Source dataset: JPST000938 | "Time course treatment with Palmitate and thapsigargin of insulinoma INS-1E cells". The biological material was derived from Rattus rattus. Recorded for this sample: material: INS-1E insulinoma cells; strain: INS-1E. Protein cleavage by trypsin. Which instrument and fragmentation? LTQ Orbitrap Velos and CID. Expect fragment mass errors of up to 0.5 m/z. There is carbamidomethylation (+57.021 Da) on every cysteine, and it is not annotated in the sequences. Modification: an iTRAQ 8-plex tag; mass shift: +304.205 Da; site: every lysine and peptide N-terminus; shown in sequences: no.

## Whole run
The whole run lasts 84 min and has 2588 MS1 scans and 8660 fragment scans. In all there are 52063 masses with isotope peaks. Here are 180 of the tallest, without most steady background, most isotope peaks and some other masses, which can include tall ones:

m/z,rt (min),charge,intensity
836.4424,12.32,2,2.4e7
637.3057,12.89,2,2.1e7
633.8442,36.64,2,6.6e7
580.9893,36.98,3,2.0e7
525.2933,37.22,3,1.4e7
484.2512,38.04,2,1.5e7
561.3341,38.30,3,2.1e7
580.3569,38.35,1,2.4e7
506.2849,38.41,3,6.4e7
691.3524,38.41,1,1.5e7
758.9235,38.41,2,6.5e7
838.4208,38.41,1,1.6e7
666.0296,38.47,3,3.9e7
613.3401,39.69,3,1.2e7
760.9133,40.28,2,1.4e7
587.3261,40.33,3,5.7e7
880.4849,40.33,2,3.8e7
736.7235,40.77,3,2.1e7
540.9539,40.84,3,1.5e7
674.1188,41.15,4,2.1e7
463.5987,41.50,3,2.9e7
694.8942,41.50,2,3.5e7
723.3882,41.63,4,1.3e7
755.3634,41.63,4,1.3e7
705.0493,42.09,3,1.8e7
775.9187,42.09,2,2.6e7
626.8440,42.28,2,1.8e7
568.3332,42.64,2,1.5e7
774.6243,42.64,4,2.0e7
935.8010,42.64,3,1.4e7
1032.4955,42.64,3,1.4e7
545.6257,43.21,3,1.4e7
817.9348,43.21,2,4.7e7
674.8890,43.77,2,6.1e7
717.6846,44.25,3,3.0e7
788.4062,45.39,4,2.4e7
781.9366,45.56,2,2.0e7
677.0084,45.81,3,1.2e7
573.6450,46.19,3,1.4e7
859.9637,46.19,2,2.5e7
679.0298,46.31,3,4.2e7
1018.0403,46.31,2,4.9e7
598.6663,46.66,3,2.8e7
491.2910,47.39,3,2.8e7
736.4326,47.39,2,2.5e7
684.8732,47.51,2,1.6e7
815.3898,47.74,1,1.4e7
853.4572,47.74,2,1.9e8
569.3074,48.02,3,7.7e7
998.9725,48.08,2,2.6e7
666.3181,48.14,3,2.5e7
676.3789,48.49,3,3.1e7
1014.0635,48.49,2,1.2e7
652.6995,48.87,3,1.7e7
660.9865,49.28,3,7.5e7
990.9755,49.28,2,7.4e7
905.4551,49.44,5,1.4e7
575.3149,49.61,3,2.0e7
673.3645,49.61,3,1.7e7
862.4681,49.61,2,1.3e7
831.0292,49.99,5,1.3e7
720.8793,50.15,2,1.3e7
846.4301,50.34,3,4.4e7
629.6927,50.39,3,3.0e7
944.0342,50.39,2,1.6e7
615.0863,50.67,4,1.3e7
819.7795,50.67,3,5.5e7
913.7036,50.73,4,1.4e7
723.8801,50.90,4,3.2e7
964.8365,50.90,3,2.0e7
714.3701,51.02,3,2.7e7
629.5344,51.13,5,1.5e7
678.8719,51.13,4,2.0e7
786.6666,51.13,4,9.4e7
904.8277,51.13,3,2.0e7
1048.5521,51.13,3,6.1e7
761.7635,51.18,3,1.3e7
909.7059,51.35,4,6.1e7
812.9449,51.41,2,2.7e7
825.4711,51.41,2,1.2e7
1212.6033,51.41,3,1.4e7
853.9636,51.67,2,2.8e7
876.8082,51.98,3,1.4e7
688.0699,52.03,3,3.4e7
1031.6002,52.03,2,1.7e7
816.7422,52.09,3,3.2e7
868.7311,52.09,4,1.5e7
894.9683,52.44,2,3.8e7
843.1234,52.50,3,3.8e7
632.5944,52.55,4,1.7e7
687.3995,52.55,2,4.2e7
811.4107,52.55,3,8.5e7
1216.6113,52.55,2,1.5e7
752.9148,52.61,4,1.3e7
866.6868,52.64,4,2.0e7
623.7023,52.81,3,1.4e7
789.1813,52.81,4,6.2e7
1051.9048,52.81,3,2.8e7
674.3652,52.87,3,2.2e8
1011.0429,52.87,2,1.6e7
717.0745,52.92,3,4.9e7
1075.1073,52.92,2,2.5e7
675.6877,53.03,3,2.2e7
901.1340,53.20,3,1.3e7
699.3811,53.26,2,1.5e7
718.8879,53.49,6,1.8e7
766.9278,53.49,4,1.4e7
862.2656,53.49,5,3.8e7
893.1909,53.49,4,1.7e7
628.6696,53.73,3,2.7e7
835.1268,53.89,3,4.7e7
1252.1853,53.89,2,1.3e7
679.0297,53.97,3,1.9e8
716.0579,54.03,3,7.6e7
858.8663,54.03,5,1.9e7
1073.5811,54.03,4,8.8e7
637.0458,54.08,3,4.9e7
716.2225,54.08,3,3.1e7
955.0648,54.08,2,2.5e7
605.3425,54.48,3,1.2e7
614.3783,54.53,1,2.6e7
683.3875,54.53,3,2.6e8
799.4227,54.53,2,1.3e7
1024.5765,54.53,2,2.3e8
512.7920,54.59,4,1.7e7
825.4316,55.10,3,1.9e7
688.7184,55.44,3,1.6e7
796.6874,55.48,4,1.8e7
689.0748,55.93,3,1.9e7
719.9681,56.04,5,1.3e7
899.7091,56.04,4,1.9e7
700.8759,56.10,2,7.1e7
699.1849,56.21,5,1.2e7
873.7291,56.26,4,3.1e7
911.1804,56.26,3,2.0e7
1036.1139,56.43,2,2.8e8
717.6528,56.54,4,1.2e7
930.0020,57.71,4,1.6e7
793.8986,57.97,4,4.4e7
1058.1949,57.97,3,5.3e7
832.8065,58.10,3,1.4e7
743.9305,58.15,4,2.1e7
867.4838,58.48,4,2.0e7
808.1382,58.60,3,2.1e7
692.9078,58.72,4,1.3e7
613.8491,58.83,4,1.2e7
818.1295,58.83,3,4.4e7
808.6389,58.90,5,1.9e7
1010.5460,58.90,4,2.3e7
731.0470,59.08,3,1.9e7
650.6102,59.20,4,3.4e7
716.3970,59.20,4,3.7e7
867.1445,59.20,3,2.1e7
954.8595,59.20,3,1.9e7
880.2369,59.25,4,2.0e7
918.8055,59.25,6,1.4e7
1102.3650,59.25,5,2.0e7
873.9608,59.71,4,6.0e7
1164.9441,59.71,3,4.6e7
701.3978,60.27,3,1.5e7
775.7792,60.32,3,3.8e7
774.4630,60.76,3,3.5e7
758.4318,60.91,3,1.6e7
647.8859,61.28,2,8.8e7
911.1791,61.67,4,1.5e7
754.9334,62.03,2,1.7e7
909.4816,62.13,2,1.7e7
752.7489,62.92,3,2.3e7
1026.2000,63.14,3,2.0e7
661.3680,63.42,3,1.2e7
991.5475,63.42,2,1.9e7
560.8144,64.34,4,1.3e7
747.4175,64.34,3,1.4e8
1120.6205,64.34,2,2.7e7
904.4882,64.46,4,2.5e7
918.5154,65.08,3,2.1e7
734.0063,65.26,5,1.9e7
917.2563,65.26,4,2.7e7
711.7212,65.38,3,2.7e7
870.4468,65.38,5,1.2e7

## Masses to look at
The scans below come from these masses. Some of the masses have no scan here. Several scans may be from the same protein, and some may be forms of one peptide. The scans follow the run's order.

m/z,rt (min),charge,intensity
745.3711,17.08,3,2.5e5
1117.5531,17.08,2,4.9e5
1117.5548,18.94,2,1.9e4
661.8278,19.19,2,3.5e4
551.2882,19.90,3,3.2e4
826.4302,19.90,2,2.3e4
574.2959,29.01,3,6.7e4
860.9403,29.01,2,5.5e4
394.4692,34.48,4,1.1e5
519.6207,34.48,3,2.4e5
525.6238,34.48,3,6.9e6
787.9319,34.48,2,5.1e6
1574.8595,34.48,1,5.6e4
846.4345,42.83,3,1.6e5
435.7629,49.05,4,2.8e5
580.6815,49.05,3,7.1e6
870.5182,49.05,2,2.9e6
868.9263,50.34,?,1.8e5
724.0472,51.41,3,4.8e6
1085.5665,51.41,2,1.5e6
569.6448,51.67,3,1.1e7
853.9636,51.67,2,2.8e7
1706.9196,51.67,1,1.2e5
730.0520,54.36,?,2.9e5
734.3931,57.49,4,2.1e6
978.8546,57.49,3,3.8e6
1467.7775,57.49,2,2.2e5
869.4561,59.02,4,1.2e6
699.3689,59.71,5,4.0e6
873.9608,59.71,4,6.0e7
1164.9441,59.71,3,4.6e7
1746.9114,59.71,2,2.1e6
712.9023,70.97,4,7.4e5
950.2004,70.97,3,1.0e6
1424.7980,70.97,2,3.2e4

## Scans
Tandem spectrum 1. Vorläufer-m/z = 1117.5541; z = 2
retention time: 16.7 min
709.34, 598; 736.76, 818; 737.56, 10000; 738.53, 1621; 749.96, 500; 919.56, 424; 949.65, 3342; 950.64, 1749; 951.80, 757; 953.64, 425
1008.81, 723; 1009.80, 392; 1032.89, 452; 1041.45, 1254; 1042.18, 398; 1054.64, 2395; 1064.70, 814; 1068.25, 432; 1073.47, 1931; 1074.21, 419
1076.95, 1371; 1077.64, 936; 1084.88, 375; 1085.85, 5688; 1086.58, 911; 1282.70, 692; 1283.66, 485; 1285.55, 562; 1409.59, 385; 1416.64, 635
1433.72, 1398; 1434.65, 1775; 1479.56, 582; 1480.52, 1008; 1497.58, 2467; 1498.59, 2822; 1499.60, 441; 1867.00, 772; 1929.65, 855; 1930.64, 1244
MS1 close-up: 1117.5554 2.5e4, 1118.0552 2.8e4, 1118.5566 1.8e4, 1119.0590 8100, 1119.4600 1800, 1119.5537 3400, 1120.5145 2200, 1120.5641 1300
Sequence: KPDSM[Oxidation]VTNSSTENEA (99%)
From: Cytoplasmic dynein 1 light intermediate chain 2 (Dync1li2, Q62698, Rattus norvegicus)
Labelled peaks: 737.56 b1+, 949.65 b3+, 1498.59 y14+ isotope, 1497.58 y14+, 950.64 b3+ isotope, 738.53 b1+ isotope, 1480.52 y14-NH3+, 1282.70 b6+, 1479.56 y14-H2O+, 1285.55 y12+, 1283.66 b6+ isotope

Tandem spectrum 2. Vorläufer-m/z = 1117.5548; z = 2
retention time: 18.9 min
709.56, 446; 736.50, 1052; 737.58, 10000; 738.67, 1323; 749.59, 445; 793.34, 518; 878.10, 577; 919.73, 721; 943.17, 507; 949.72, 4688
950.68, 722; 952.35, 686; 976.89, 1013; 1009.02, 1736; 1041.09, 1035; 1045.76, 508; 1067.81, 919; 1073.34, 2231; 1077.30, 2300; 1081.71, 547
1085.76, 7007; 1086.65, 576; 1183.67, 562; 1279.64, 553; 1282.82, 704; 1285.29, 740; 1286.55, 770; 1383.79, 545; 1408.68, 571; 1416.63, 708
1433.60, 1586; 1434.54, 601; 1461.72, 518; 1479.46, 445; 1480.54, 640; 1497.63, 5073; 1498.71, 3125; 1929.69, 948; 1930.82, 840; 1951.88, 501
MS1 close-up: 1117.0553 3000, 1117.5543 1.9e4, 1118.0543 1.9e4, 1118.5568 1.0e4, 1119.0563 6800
Same precursor as scan 1, but 2 min later. The peaks in common include that scan's b1+, b3+, b6+ and y14+.
Sequence: KPDSM[Oxidation]VTNSSTENEA (99%)
From: Cytoplasmic dynein 1 light intermediate chain 2 (Dync1li2, Q62698, Rattus norvegicus)
Labelled peaks: 737.58 b1+, 1497.63 y14+, 949.72 b3+, 1498.71 y14+ isotope, 1073.34 b14++, 738.67 b1+ isotope, 950.68 b3+ isotope, 1282.82 b6+, 952.35 y9+, 1480.54 y14-NH3+, 1183.67 b5+, 1383.79 b7+, 709.56 a1+

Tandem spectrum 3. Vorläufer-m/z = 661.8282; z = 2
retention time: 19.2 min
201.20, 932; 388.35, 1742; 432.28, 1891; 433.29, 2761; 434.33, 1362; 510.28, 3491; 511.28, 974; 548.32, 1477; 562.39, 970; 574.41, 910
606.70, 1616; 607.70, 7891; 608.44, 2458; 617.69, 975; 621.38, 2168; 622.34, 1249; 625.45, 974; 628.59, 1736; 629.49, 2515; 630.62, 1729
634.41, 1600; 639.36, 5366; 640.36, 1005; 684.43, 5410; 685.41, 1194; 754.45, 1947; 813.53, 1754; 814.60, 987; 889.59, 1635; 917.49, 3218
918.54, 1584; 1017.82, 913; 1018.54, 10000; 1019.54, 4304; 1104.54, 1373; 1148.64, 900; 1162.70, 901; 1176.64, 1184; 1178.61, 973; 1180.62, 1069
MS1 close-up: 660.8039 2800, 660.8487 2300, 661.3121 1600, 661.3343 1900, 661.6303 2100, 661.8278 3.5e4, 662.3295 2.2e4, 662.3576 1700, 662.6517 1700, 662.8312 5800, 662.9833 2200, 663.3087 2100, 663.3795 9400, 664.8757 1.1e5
Sequence: TYDETYAR (99%)
From: Protein phosphatase 1 regulatory subunit 12A (Ppp1r12a, Q10728, Rattus norvegicus)
Labelled peaks: 684.43 b3+, 639.36 y5+, 510.28 y4+, 917.49 y7+, 621.38 y5-H2O+, 754.45 y6+, 813.53 b4+, 918.54 y7+ isotope, 685.41 b3+ isotope, 640.36 y5+ isotope, 814.60 b4+ isotope, 511.28 y4+ isotope, 1148.64 b7+

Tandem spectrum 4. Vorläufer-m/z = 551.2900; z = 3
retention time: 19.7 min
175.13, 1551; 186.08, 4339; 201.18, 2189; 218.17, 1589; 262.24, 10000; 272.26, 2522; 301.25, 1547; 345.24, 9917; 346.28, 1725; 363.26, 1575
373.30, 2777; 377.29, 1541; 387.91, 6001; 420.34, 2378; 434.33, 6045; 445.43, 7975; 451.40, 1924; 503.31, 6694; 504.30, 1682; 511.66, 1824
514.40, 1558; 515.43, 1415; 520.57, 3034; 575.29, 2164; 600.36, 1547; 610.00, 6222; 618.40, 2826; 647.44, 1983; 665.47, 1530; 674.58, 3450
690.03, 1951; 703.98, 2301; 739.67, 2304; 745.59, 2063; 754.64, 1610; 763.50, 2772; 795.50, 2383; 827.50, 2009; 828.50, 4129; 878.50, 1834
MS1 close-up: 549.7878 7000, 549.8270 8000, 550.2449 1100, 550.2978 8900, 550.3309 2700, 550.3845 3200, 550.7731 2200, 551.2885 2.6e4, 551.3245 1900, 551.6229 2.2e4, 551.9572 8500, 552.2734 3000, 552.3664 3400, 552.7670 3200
Sequence: ELSEDRDSGIAR (99%)
From: Folliculin interacting protein 1 (Fnip1, A0A8I6A2V5, Rattus norvegicus)
Labelled peaks: 445.43 y8++, 503.31 y5+, 610.00 y11++, 434.33 b1+, 387.91 y7++, 618.40 y6+, 763.50 b4+, 739.67 b11++, 703.98 b10++, 575.29 b7++, 647.44 b9++, 878.50 b5+, 504.30 y5+ isotope, 175.13 y1+

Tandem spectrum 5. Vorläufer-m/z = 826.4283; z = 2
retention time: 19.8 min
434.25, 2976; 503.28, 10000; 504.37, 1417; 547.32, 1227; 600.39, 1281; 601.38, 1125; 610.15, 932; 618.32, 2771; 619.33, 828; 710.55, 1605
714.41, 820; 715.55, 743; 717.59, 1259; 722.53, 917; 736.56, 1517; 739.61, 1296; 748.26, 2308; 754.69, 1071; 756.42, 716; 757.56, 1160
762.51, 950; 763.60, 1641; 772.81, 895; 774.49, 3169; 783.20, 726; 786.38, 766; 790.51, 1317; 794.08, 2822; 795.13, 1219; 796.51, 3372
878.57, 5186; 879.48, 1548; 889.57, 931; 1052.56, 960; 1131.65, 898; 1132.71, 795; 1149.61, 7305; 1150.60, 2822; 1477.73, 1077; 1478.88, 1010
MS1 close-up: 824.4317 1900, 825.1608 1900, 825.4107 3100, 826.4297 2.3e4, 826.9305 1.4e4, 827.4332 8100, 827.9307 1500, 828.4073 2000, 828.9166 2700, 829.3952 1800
Same neutral mass as scan 4, in a different charge state and at about the same time. The peaks in common include scan 4's b1+, b4+, b5+, b11++, y5+ and y6+.
Sequence: ELSEDRDSGIAR (99%)
From: Folliculin interacting protein 1 (Fnip1, A0A8I6A2V5, Rattus norvegicus)
Labelled peaks: 503.28 y5+, 1149.61 b7+, 878.57 b5+, 774.49 y7+, 434.25 b1+, 1150.60 b7+ isotope, 618.32 y6+, 763.60 b4+, 879.48 b5+ isotope, 504.37 y5+ isotope, 739.61 b11++, 600.39 y6-H2O+, 547.32 b2+, 1477.73 b11+, 1478.88 b11+ isotope, 889.57 y8+, 1131.65 b7-H2O+, 619.33 y6+ isotope, 1132.71 b7-H2O+ isotope, 756.42 y7-H2O+

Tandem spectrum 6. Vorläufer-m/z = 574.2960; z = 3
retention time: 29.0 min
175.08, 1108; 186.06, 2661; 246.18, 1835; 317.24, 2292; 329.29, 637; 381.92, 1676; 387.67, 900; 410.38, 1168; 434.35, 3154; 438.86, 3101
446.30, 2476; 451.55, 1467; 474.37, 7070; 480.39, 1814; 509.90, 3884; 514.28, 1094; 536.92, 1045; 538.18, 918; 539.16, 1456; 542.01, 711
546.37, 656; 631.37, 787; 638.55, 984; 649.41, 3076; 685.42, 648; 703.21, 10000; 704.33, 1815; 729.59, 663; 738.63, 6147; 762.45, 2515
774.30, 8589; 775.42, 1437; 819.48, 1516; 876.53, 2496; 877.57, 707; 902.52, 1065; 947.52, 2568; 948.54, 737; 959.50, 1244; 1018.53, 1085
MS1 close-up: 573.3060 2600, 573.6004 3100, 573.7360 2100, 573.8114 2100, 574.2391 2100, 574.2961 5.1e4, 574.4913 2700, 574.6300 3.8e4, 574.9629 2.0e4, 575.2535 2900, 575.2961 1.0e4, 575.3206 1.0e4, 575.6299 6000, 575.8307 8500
Sequence: ESQLGGAAEQEAAR (99%)
From: RIKEN cDNA 4933427D14 gene like (4933427D14Rikl, A0ABK0M017, Rattus norvegicus)
Labelled peaks: 703.21 b11++ or y6+, 774.30 y7+, 474.37 b7++, 738.63 b12++, 509.90 b8++, 434.35 b1+, 438.86 b6++, 649.41 b3+, 947.52 b7+, 762.45 b4+, 876.53 b6+, 446.30 y4+, 317.24 y3+, 246.18 y2+, 480.39 y10++, 381.92 b4++, 819.48 b5+, 451.55 y9++, 775.42 y7+ isotope, 959.50 y10+, 410.38 b5++, 175.08 y1+, 1018.53 b8+, 902.52 y9+, 536.92 y11++, 638.55 b10++, 387.67 y7++, 631.37 b3-H2O+, 948.54 b7+ isotope, 877.57 b6+ isotope, 729.59 b12-H2O++, 685.42 y6-H2O+

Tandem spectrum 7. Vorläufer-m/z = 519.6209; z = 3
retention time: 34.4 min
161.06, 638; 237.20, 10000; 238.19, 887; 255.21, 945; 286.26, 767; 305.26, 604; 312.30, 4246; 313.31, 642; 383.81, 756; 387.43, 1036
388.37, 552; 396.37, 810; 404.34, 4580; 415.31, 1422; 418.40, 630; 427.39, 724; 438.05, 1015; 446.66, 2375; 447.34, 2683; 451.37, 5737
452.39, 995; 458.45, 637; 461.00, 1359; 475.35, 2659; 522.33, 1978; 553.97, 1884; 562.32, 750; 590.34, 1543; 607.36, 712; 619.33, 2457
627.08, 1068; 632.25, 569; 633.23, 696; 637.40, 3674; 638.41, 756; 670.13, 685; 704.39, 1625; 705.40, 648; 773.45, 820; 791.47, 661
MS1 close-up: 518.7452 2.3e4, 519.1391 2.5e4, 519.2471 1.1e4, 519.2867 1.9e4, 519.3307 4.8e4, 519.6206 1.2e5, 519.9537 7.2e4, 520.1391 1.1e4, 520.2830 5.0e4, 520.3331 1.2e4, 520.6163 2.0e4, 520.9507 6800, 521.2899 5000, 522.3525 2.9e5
Sequence: VADNSFD[Dehydrated]AK (50%) or VADNS[Dehydrated]FDAK (30%)
From: Nucleolar and coiled-body phosphoprotein 1 (Nolc1, P41777, Rattus norvegicus), if the peptide is right
Labelled peaks, assuming the first: 451.37 y1+, 404.34 b1+, 447.34 a2+, 475.35 b2+, 619.33 y3+, 522.33 y2+, 553.97 b8++, 704.39 b4+, 590.34 b3+, 461.00 b6-H2O++, 387.43 b5-H2O++, 452.39 y1+ isotope, 773.45 b5-H2O+, 396.37 b5++, 383.81 y4++, 562.32 a3+, 427.39 y5++, 791.47 b5+, 705.40 b4+ isotope, 418.40 y5-H2O++

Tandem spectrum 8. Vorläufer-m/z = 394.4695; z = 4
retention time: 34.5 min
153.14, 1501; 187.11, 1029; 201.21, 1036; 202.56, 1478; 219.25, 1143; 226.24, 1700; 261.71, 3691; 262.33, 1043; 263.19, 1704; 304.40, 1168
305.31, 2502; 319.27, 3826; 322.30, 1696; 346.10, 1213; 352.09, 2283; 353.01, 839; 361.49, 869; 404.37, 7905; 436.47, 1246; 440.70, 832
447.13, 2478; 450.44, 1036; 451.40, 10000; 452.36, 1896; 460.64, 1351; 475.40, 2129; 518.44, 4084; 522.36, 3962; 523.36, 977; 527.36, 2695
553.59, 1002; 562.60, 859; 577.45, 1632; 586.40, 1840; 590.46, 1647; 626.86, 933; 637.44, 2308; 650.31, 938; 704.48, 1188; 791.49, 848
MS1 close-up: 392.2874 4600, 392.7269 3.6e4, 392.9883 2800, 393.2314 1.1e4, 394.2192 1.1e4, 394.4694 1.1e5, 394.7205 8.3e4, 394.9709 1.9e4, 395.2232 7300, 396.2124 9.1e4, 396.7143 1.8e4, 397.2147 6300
Sequence: VADNSFDAK (99%)
From: Nucleolar and coiled-body phosphoprotein 1 (Nolc1, P41777, Rattus norvegicus)
Labelled peaks: 451.40 y1+, 404.37 b1+, 518.44 b7-H2O++, 522.36 y2+, 319.27 y3++, 261.71 y2++, 527.36 b7++, 637.44 y3+, 475.40 b2+, 452.36 y1+ isotope, 586.40 y8++, 226.24 y1++, 590.46 b3+, 436.47 y5++, 704.48 b4+, 523.36 y2+ isotope, 791.49 b5+

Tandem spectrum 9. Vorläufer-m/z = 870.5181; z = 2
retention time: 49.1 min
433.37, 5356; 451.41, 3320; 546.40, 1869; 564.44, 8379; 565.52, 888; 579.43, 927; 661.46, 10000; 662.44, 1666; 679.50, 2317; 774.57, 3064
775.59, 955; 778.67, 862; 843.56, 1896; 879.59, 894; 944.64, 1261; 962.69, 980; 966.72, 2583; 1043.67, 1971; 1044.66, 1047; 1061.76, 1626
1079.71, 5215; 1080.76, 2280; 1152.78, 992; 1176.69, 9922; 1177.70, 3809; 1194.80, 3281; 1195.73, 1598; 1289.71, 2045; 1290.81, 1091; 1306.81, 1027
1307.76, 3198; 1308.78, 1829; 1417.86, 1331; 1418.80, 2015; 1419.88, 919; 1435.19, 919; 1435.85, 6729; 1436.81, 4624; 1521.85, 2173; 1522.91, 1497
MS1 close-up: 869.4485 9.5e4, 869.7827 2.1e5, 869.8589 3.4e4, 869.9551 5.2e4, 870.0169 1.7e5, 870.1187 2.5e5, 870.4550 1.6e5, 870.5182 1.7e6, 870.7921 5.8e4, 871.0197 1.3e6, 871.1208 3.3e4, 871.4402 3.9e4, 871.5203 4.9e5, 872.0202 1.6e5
Sequence: QIDLSTVDLK (99%)
From: Mesencephalic astrocyte-derived neurotrophic factor (Manf, P0C5H9, Rattus norvegicus)
Labelled peaks: 661.46 b3+, 1176.69 b8+, 564.44 y2+, 433.37 b1+, 1079.71 y7+, 1177.70 b8+ isotope, 451.41 y1+, 1194.80 y8+, 1307.76 y9+, 774.57 b4+, 966.72 y6+, 679.50 y3+, 1080.76 y7+ isotope, 1289.71 b9+, 1043.67 b7-H2O+, 843.56 b5-H2O+, 546.40 b2+, 1308.78 y9+ isotope, 1061.76 b7+ or y7-H2O+, 1195.73 y8+ isotope, 944.64 b6-H2O+, 962.69 b6+, 775.59 b4+ isotope, 879.59 y5+, 565.52 y2+ isotope, 778.67 y4+

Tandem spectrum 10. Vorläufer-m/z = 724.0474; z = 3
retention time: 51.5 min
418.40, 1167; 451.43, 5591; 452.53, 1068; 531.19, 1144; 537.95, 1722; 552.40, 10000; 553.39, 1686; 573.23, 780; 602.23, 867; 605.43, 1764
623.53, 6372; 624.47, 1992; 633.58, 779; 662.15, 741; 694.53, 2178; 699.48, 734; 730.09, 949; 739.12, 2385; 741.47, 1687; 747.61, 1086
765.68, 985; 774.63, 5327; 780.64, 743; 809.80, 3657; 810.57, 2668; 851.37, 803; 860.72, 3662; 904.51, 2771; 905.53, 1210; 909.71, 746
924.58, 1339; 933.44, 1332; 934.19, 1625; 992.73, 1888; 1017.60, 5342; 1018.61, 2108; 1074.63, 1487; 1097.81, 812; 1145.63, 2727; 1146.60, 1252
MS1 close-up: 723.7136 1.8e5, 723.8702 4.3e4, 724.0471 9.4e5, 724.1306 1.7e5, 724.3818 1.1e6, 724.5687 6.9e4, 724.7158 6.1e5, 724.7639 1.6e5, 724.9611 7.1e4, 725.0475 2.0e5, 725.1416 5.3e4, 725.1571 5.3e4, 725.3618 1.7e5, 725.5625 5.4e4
Sequence: LCYYIGATDDAATK (99%)
From: Mesencephalic astrocyte-derived neurotrophic factor (Manf, P0C5H9, Rattus norvegicus)
Labelled peaks: 552.40 y2+, 623.53 y3+, 451.43 y1+, 1017.60 b5+, 774.63 b11++, 860.72 b13++, 809.80 b12++, 904.51 b4+, 1145.63 b7+, 739.12 b10++, 694.53 y4+, 1018.61 b5+ isotope, 624.47 y3+ isotope, 605.43 y3-H2O+, 741.47 b3+, 553.39 y2+ isotope, 1074.63 b6+, 924.58 y6+, 1146.60 b7+ isotope, 905.53 b4+ isotope, 418.40 b1+, 452.53 y1+ isotope, 765.68 b11-H2O++, 730.09 b10-H2O++, 573.23 b7++

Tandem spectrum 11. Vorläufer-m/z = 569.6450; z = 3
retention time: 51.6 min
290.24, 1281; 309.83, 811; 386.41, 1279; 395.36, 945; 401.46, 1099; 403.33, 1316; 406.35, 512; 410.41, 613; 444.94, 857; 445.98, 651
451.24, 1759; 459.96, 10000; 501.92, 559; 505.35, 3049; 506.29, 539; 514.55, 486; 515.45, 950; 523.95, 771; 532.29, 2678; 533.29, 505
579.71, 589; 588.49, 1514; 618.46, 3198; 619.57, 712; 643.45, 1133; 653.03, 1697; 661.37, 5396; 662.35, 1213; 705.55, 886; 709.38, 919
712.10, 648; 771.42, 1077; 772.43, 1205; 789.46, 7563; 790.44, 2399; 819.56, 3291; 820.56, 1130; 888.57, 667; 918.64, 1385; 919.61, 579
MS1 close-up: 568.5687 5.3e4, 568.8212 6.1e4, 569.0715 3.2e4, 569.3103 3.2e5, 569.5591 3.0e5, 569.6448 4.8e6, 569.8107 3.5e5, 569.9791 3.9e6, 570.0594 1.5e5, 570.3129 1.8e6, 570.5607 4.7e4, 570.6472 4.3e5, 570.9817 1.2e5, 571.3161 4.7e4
Sequence: TVLSNVQEELDR (99%)
From: Cytoplasmic dynein 1 light intermediate chain 2 (Dync1li2, Q62698, Rattus norvegicus)
Labelled peaks: 459.96 b6++, 789.46 y6+, 661.37 y5+, 819.56 b5+, 618.46 b3+, 505.35 b2+, 532.29 y4+, 790.44 y6+ isotope, 653.03 b9++, 588.49 b8++, 918.64 b6+, 403.33 y3+, 290.24 y2+, 662.35 y5+ isotope, 772.43 y6-NH3+, 820.56 b5+ isotope, 771.42 y6-H2O+, 395.36 y6++, 709.38 b10++, 705.55 b4+, 444.94 y7++, 309.83 b3++, 523.95 b7++, 619.57 b3+ isotope, 888.57 y7+, 410.41 b5++, 919.61 b6+ isotope, 501.92 y8++, 506.29 b2+ isotope, 406.35 b1+, 533.29 y4+ isotope

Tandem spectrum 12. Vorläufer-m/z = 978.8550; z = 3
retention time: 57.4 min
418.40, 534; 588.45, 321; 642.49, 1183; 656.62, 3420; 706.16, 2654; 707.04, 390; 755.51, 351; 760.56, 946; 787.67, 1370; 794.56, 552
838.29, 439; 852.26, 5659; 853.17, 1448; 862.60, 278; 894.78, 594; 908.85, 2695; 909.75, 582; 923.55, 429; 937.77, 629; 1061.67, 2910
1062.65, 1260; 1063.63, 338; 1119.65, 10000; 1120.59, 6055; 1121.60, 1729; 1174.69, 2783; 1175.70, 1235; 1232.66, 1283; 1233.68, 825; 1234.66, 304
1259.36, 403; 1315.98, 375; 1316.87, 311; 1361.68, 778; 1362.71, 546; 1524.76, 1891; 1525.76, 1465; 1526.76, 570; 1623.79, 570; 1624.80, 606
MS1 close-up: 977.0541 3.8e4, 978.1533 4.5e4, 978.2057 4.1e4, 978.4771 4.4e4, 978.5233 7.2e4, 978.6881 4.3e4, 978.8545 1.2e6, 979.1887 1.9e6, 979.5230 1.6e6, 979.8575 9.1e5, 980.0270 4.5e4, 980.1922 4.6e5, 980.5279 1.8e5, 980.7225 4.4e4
Sequence: LGLGDSVDLHVYEIPVEYQTVQR (99%)
From: Pyroglutamyl-peptidase 1 (Pgpep1, Q76IC5, Rattus norvegicus)
Labelled peaks: 1119.65 y9+, 1120.59 y9+ isotope, 852.26 b13++, 656.62 b10++, 1061.67 b8+, 1174.69 b9+, 908.85 b14++, 706.16 b11++, 1524.76 y12+, 1525.76 y12+ isotope, 787.67 b12++, 1232.66 y10+, 1062.65 b8+ isotope, 1175.70 b9+ isotope, 760.56 b5+, 1233.68 y10+ isotope, 1361.68 y11+, 937.77 y15++, 1624.80 y13+ isotope, 1623.79 y13+, 794.56 y6+, 1362.71 y11+ isotope, 418.40 b1+, 923.55 y7+, 1259.36 y22++, 588.45 b3+

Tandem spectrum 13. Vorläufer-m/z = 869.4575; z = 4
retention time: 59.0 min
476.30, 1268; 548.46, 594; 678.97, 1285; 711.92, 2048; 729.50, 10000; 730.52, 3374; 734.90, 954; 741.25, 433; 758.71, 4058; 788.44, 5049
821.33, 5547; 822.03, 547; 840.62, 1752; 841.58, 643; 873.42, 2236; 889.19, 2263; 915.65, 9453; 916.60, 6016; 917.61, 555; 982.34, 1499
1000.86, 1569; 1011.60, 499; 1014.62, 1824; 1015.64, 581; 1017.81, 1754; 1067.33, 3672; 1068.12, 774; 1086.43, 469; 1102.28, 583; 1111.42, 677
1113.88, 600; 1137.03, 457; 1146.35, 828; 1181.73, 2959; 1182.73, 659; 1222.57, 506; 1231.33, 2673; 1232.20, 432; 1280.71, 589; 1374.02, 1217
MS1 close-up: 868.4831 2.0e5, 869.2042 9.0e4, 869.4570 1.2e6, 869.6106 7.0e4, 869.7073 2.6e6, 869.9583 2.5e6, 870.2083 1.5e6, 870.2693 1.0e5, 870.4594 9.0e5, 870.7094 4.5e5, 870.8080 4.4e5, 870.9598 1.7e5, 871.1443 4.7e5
Sequence: ILT[Dehydrated]VEDHYYEGGIGEAVSAAVVGEPGVTVTR (20%) or ILTVED[Dehydrated]HYYEGGIGEAVSAAVVGEPGVTVTR (15%) or ILTVE[Dehydrated]DHYYEGGIGEAVSAAVVGEPGVTVTR (5%)
From: a variant or close relative of Transketolase (Tkt, P50137, Rattus norvegicus), if the peptide is right
Labelled peaks, assuming the first: 729.50 y7+, 915.65 y9+, 916.60 y9+ isotope, 821.33 y17++, 1067.33 b17++, 730.52 y7+ isotope, 1181.73 b20++, 1231.33 b21++, 889.19 b13++, 1014.62 y10+, 1017.81 b16++, 982.34 b15++ or y29+++, 476.30 y4+, 1374.02 b24++, 1146.35 b19++, 1113.88 y11+, 1280.71 b22++, 1015.64 y10+ isotope

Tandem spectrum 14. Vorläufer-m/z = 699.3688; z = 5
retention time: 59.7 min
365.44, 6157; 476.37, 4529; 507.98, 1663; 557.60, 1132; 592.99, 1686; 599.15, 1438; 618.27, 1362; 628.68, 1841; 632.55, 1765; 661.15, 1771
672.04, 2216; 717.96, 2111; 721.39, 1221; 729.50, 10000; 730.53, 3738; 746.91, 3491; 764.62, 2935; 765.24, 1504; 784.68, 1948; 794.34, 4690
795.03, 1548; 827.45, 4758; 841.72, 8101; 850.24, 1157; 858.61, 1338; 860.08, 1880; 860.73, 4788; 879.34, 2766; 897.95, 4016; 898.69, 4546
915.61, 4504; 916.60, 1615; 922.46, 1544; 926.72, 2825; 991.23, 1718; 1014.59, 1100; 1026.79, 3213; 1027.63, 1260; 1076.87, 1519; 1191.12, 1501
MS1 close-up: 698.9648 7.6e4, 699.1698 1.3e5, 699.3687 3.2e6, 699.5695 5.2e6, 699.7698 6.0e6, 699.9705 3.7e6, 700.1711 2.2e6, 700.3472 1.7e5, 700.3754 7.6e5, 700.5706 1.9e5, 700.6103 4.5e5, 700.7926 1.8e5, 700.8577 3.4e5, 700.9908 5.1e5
Sequence: ILTVEDHYYEGGIGEAVSAAVVGEPGVTVTR (99%)
From: a variant or close relative of Transketolase (Tkt, P50137, Rattus norvegicus)
Labelled peaks: 729.50 y7+, 841.72 b12++, 365.44 y7++, 860.73 b5+, 476.37 y4+, 915.61 y9+, 730.53 y7+ isotope, 1026.79 b16++, 926.72 b14++ or y20-NH3++, 672.04 y14++, 784.68 b10++, 628.68 y13++, 632.55 b3+ or y6+, 991.23 b15++, 592.99 y12++, 507.98 y10++, 916.60 y9+ isotope, 858.61 y8+, 721.39 y15++, 850.24 y18++, 1014.59 y10+

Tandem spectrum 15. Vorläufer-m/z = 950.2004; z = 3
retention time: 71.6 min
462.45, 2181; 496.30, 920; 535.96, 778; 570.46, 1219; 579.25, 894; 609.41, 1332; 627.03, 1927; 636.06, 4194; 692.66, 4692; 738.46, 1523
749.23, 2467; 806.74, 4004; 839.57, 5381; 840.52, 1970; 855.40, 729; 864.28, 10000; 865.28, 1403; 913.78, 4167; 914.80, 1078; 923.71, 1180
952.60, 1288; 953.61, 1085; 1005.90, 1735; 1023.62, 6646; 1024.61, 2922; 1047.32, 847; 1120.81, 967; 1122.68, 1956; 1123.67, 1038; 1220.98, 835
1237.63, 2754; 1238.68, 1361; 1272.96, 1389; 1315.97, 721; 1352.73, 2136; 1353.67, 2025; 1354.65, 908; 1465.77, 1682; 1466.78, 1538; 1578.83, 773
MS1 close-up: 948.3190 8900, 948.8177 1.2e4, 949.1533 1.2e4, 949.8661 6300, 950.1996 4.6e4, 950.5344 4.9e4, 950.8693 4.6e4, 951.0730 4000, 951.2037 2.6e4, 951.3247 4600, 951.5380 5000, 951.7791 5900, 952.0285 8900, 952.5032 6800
Sequence: AKDFSLILDDVAITELSFSR (99%)
From: Prohibitin-2 (Phb2, Q5XIH7, Rattus norvegicus)
Labelled peaks: 864.28 b10++, 1023.62 y9+, 839.57 y7+, 692.66 b7++, 636.06 b6++, 913.78 b11++, 806.74 b9++, 1024.61 y9+ isotope, 1237.63 y11+, 749.23 b8++, 462.45 b3++, 1352.73 y12+, 1353.67 y12+ isotope, 840.52 y7+ isotope, 1122.68 y10+, 1005.90 b13++, 1465.77 y13+, 1466.78 y13+ isotope, 738.46 y6+, 1238.68 y11+ isotope, 609.41 y5+, 952.60 y8+, 923.71 b3+, 1123.67 y10+ isotope, 1120.81 b15++, 496.30 y4+, 1047.32 b14-H2O++, 1220.98 b17++, 535.96 b4++, 1578.83 y14+

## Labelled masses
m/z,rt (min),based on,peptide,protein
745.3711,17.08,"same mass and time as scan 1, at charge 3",KPDSM[Oxidation]VTNSSTENEA,Dync1li2
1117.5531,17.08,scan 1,KPDSM[Oxidation]VTNSSTENEA,Dync1li2
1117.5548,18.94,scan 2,KPDSM[Oxidation]VTNSSTENEA,Dync1li2
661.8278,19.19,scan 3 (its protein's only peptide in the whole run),TYDETYAR,Ppp1r12a (rests on one peptide)
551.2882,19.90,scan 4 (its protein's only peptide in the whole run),ELSEDRDSGIAR,Fnip1 (rests on one peptide)
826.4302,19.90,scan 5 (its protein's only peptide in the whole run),ELSEDRDSGIAR,Fnip1 (rests on one peptide)
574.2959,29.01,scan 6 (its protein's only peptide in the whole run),ESQLGGAAEQEAAR,RIKEN cDNA 4933427D14 gene like (A0ABK0M017) (rests on one peptide)
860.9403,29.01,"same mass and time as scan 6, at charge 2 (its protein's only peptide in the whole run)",ESQLGGAAEQEAAR,RIKEN cDNA 4933427D14 gene like (A0ABK0M017) (rests on one peptide)
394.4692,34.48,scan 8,VADNSFDAK,Nolc1
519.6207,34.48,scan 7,VADNSFD[Dehydrated]AK (only a guess),"Nolc1, if the peptide is right"
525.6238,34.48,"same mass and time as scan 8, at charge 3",VADNSFDAK,Nolc1
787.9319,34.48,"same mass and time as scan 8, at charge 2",VADNSFDAK,Nolc1
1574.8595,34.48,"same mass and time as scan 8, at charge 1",VADNSFDAK,Nolc1
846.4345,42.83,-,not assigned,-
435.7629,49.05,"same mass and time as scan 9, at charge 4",QIDLSTVDLK,Manf
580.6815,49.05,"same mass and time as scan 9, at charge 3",QIDLSTVDLK,Manf
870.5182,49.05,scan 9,QIDLSTVDLK,Manf
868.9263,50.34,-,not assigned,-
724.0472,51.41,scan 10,LCYYIGATDDAATK,Manf
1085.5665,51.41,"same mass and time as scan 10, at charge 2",LCYYIGATDDAATK,Manf
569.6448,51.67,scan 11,TVLSNVQEELDR,Dync1li2
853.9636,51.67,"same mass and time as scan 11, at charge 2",TVLSNVQEELDR,Dync1li2
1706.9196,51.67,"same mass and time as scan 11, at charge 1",TVLSNVQEELDR,Dync1li2
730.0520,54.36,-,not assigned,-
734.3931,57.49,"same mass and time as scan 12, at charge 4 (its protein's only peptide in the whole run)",LGLGDSVDLHVYEIPVEYQTVQR,Pgpep1 (rests on one peptide)
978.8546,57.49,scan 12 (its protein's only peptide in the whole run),LGLGDSVDLHVYEIPVEYQTVQR,Pgpep1 (rests on one peptide)
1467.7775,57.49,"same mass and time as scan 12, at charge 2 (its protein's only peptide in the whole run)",LGLGDSVDLHVYEIPVEYQTVQR,Pgpep1 (rests on one peptide)
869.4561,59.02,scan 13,ILT[Dehydrated]VEDHYYEGGIGEAVSAAVVGEPGVTVTR (only a guess),"a variant or close relative of Tkt, if the peptide is right"
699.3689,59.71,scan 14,ILTVEDHYYEGGIGEAVSAAVVGEPGVTVTR,a variant or close relative of Tkt
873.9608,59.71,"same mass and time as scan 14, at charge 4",ILTVEDHYYEGGIGEAVSAAVVGEPGVTVTR,a variant or close relative of Tkt
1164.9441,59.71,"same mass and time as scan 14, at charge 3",ILTVEDHYYEGGIGEAVSAAVVGEPGVTVTR,a variant or close relative of Tkt
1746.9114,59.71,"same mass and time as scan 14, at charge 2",ILTVEDHYYEGGIGEAVSAAVVGEPGVTVTR,a variant or close relative of Tkt
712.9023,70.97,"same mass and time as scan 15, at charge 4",AKDFSLILDDVAITELSFSR,Phb2
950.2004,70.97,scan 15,AKDFSLILDDVAITELSFSR,Phb2
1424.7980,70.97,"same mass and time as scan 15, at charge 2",AKDFSLILDDVAITELSFSR,Phb2

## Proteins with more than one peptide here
- Scans 1, 2 and 11: 2 peptides of Cytoplasmic dynein 1 light intermediate chain 2 (Dync1li2, Q62698, Rattus norvegicus). These scans cover residues 468-479 and 483-497 of its 497 residues.
- Scans 9 and 10: 2 peptides of Mesencephalic astrocyte-derived neurotrophic factor (Manf, P0C5H9, Rattus norvegicus). These scans cover residues 71-84 and 121-130 of its 179 residues.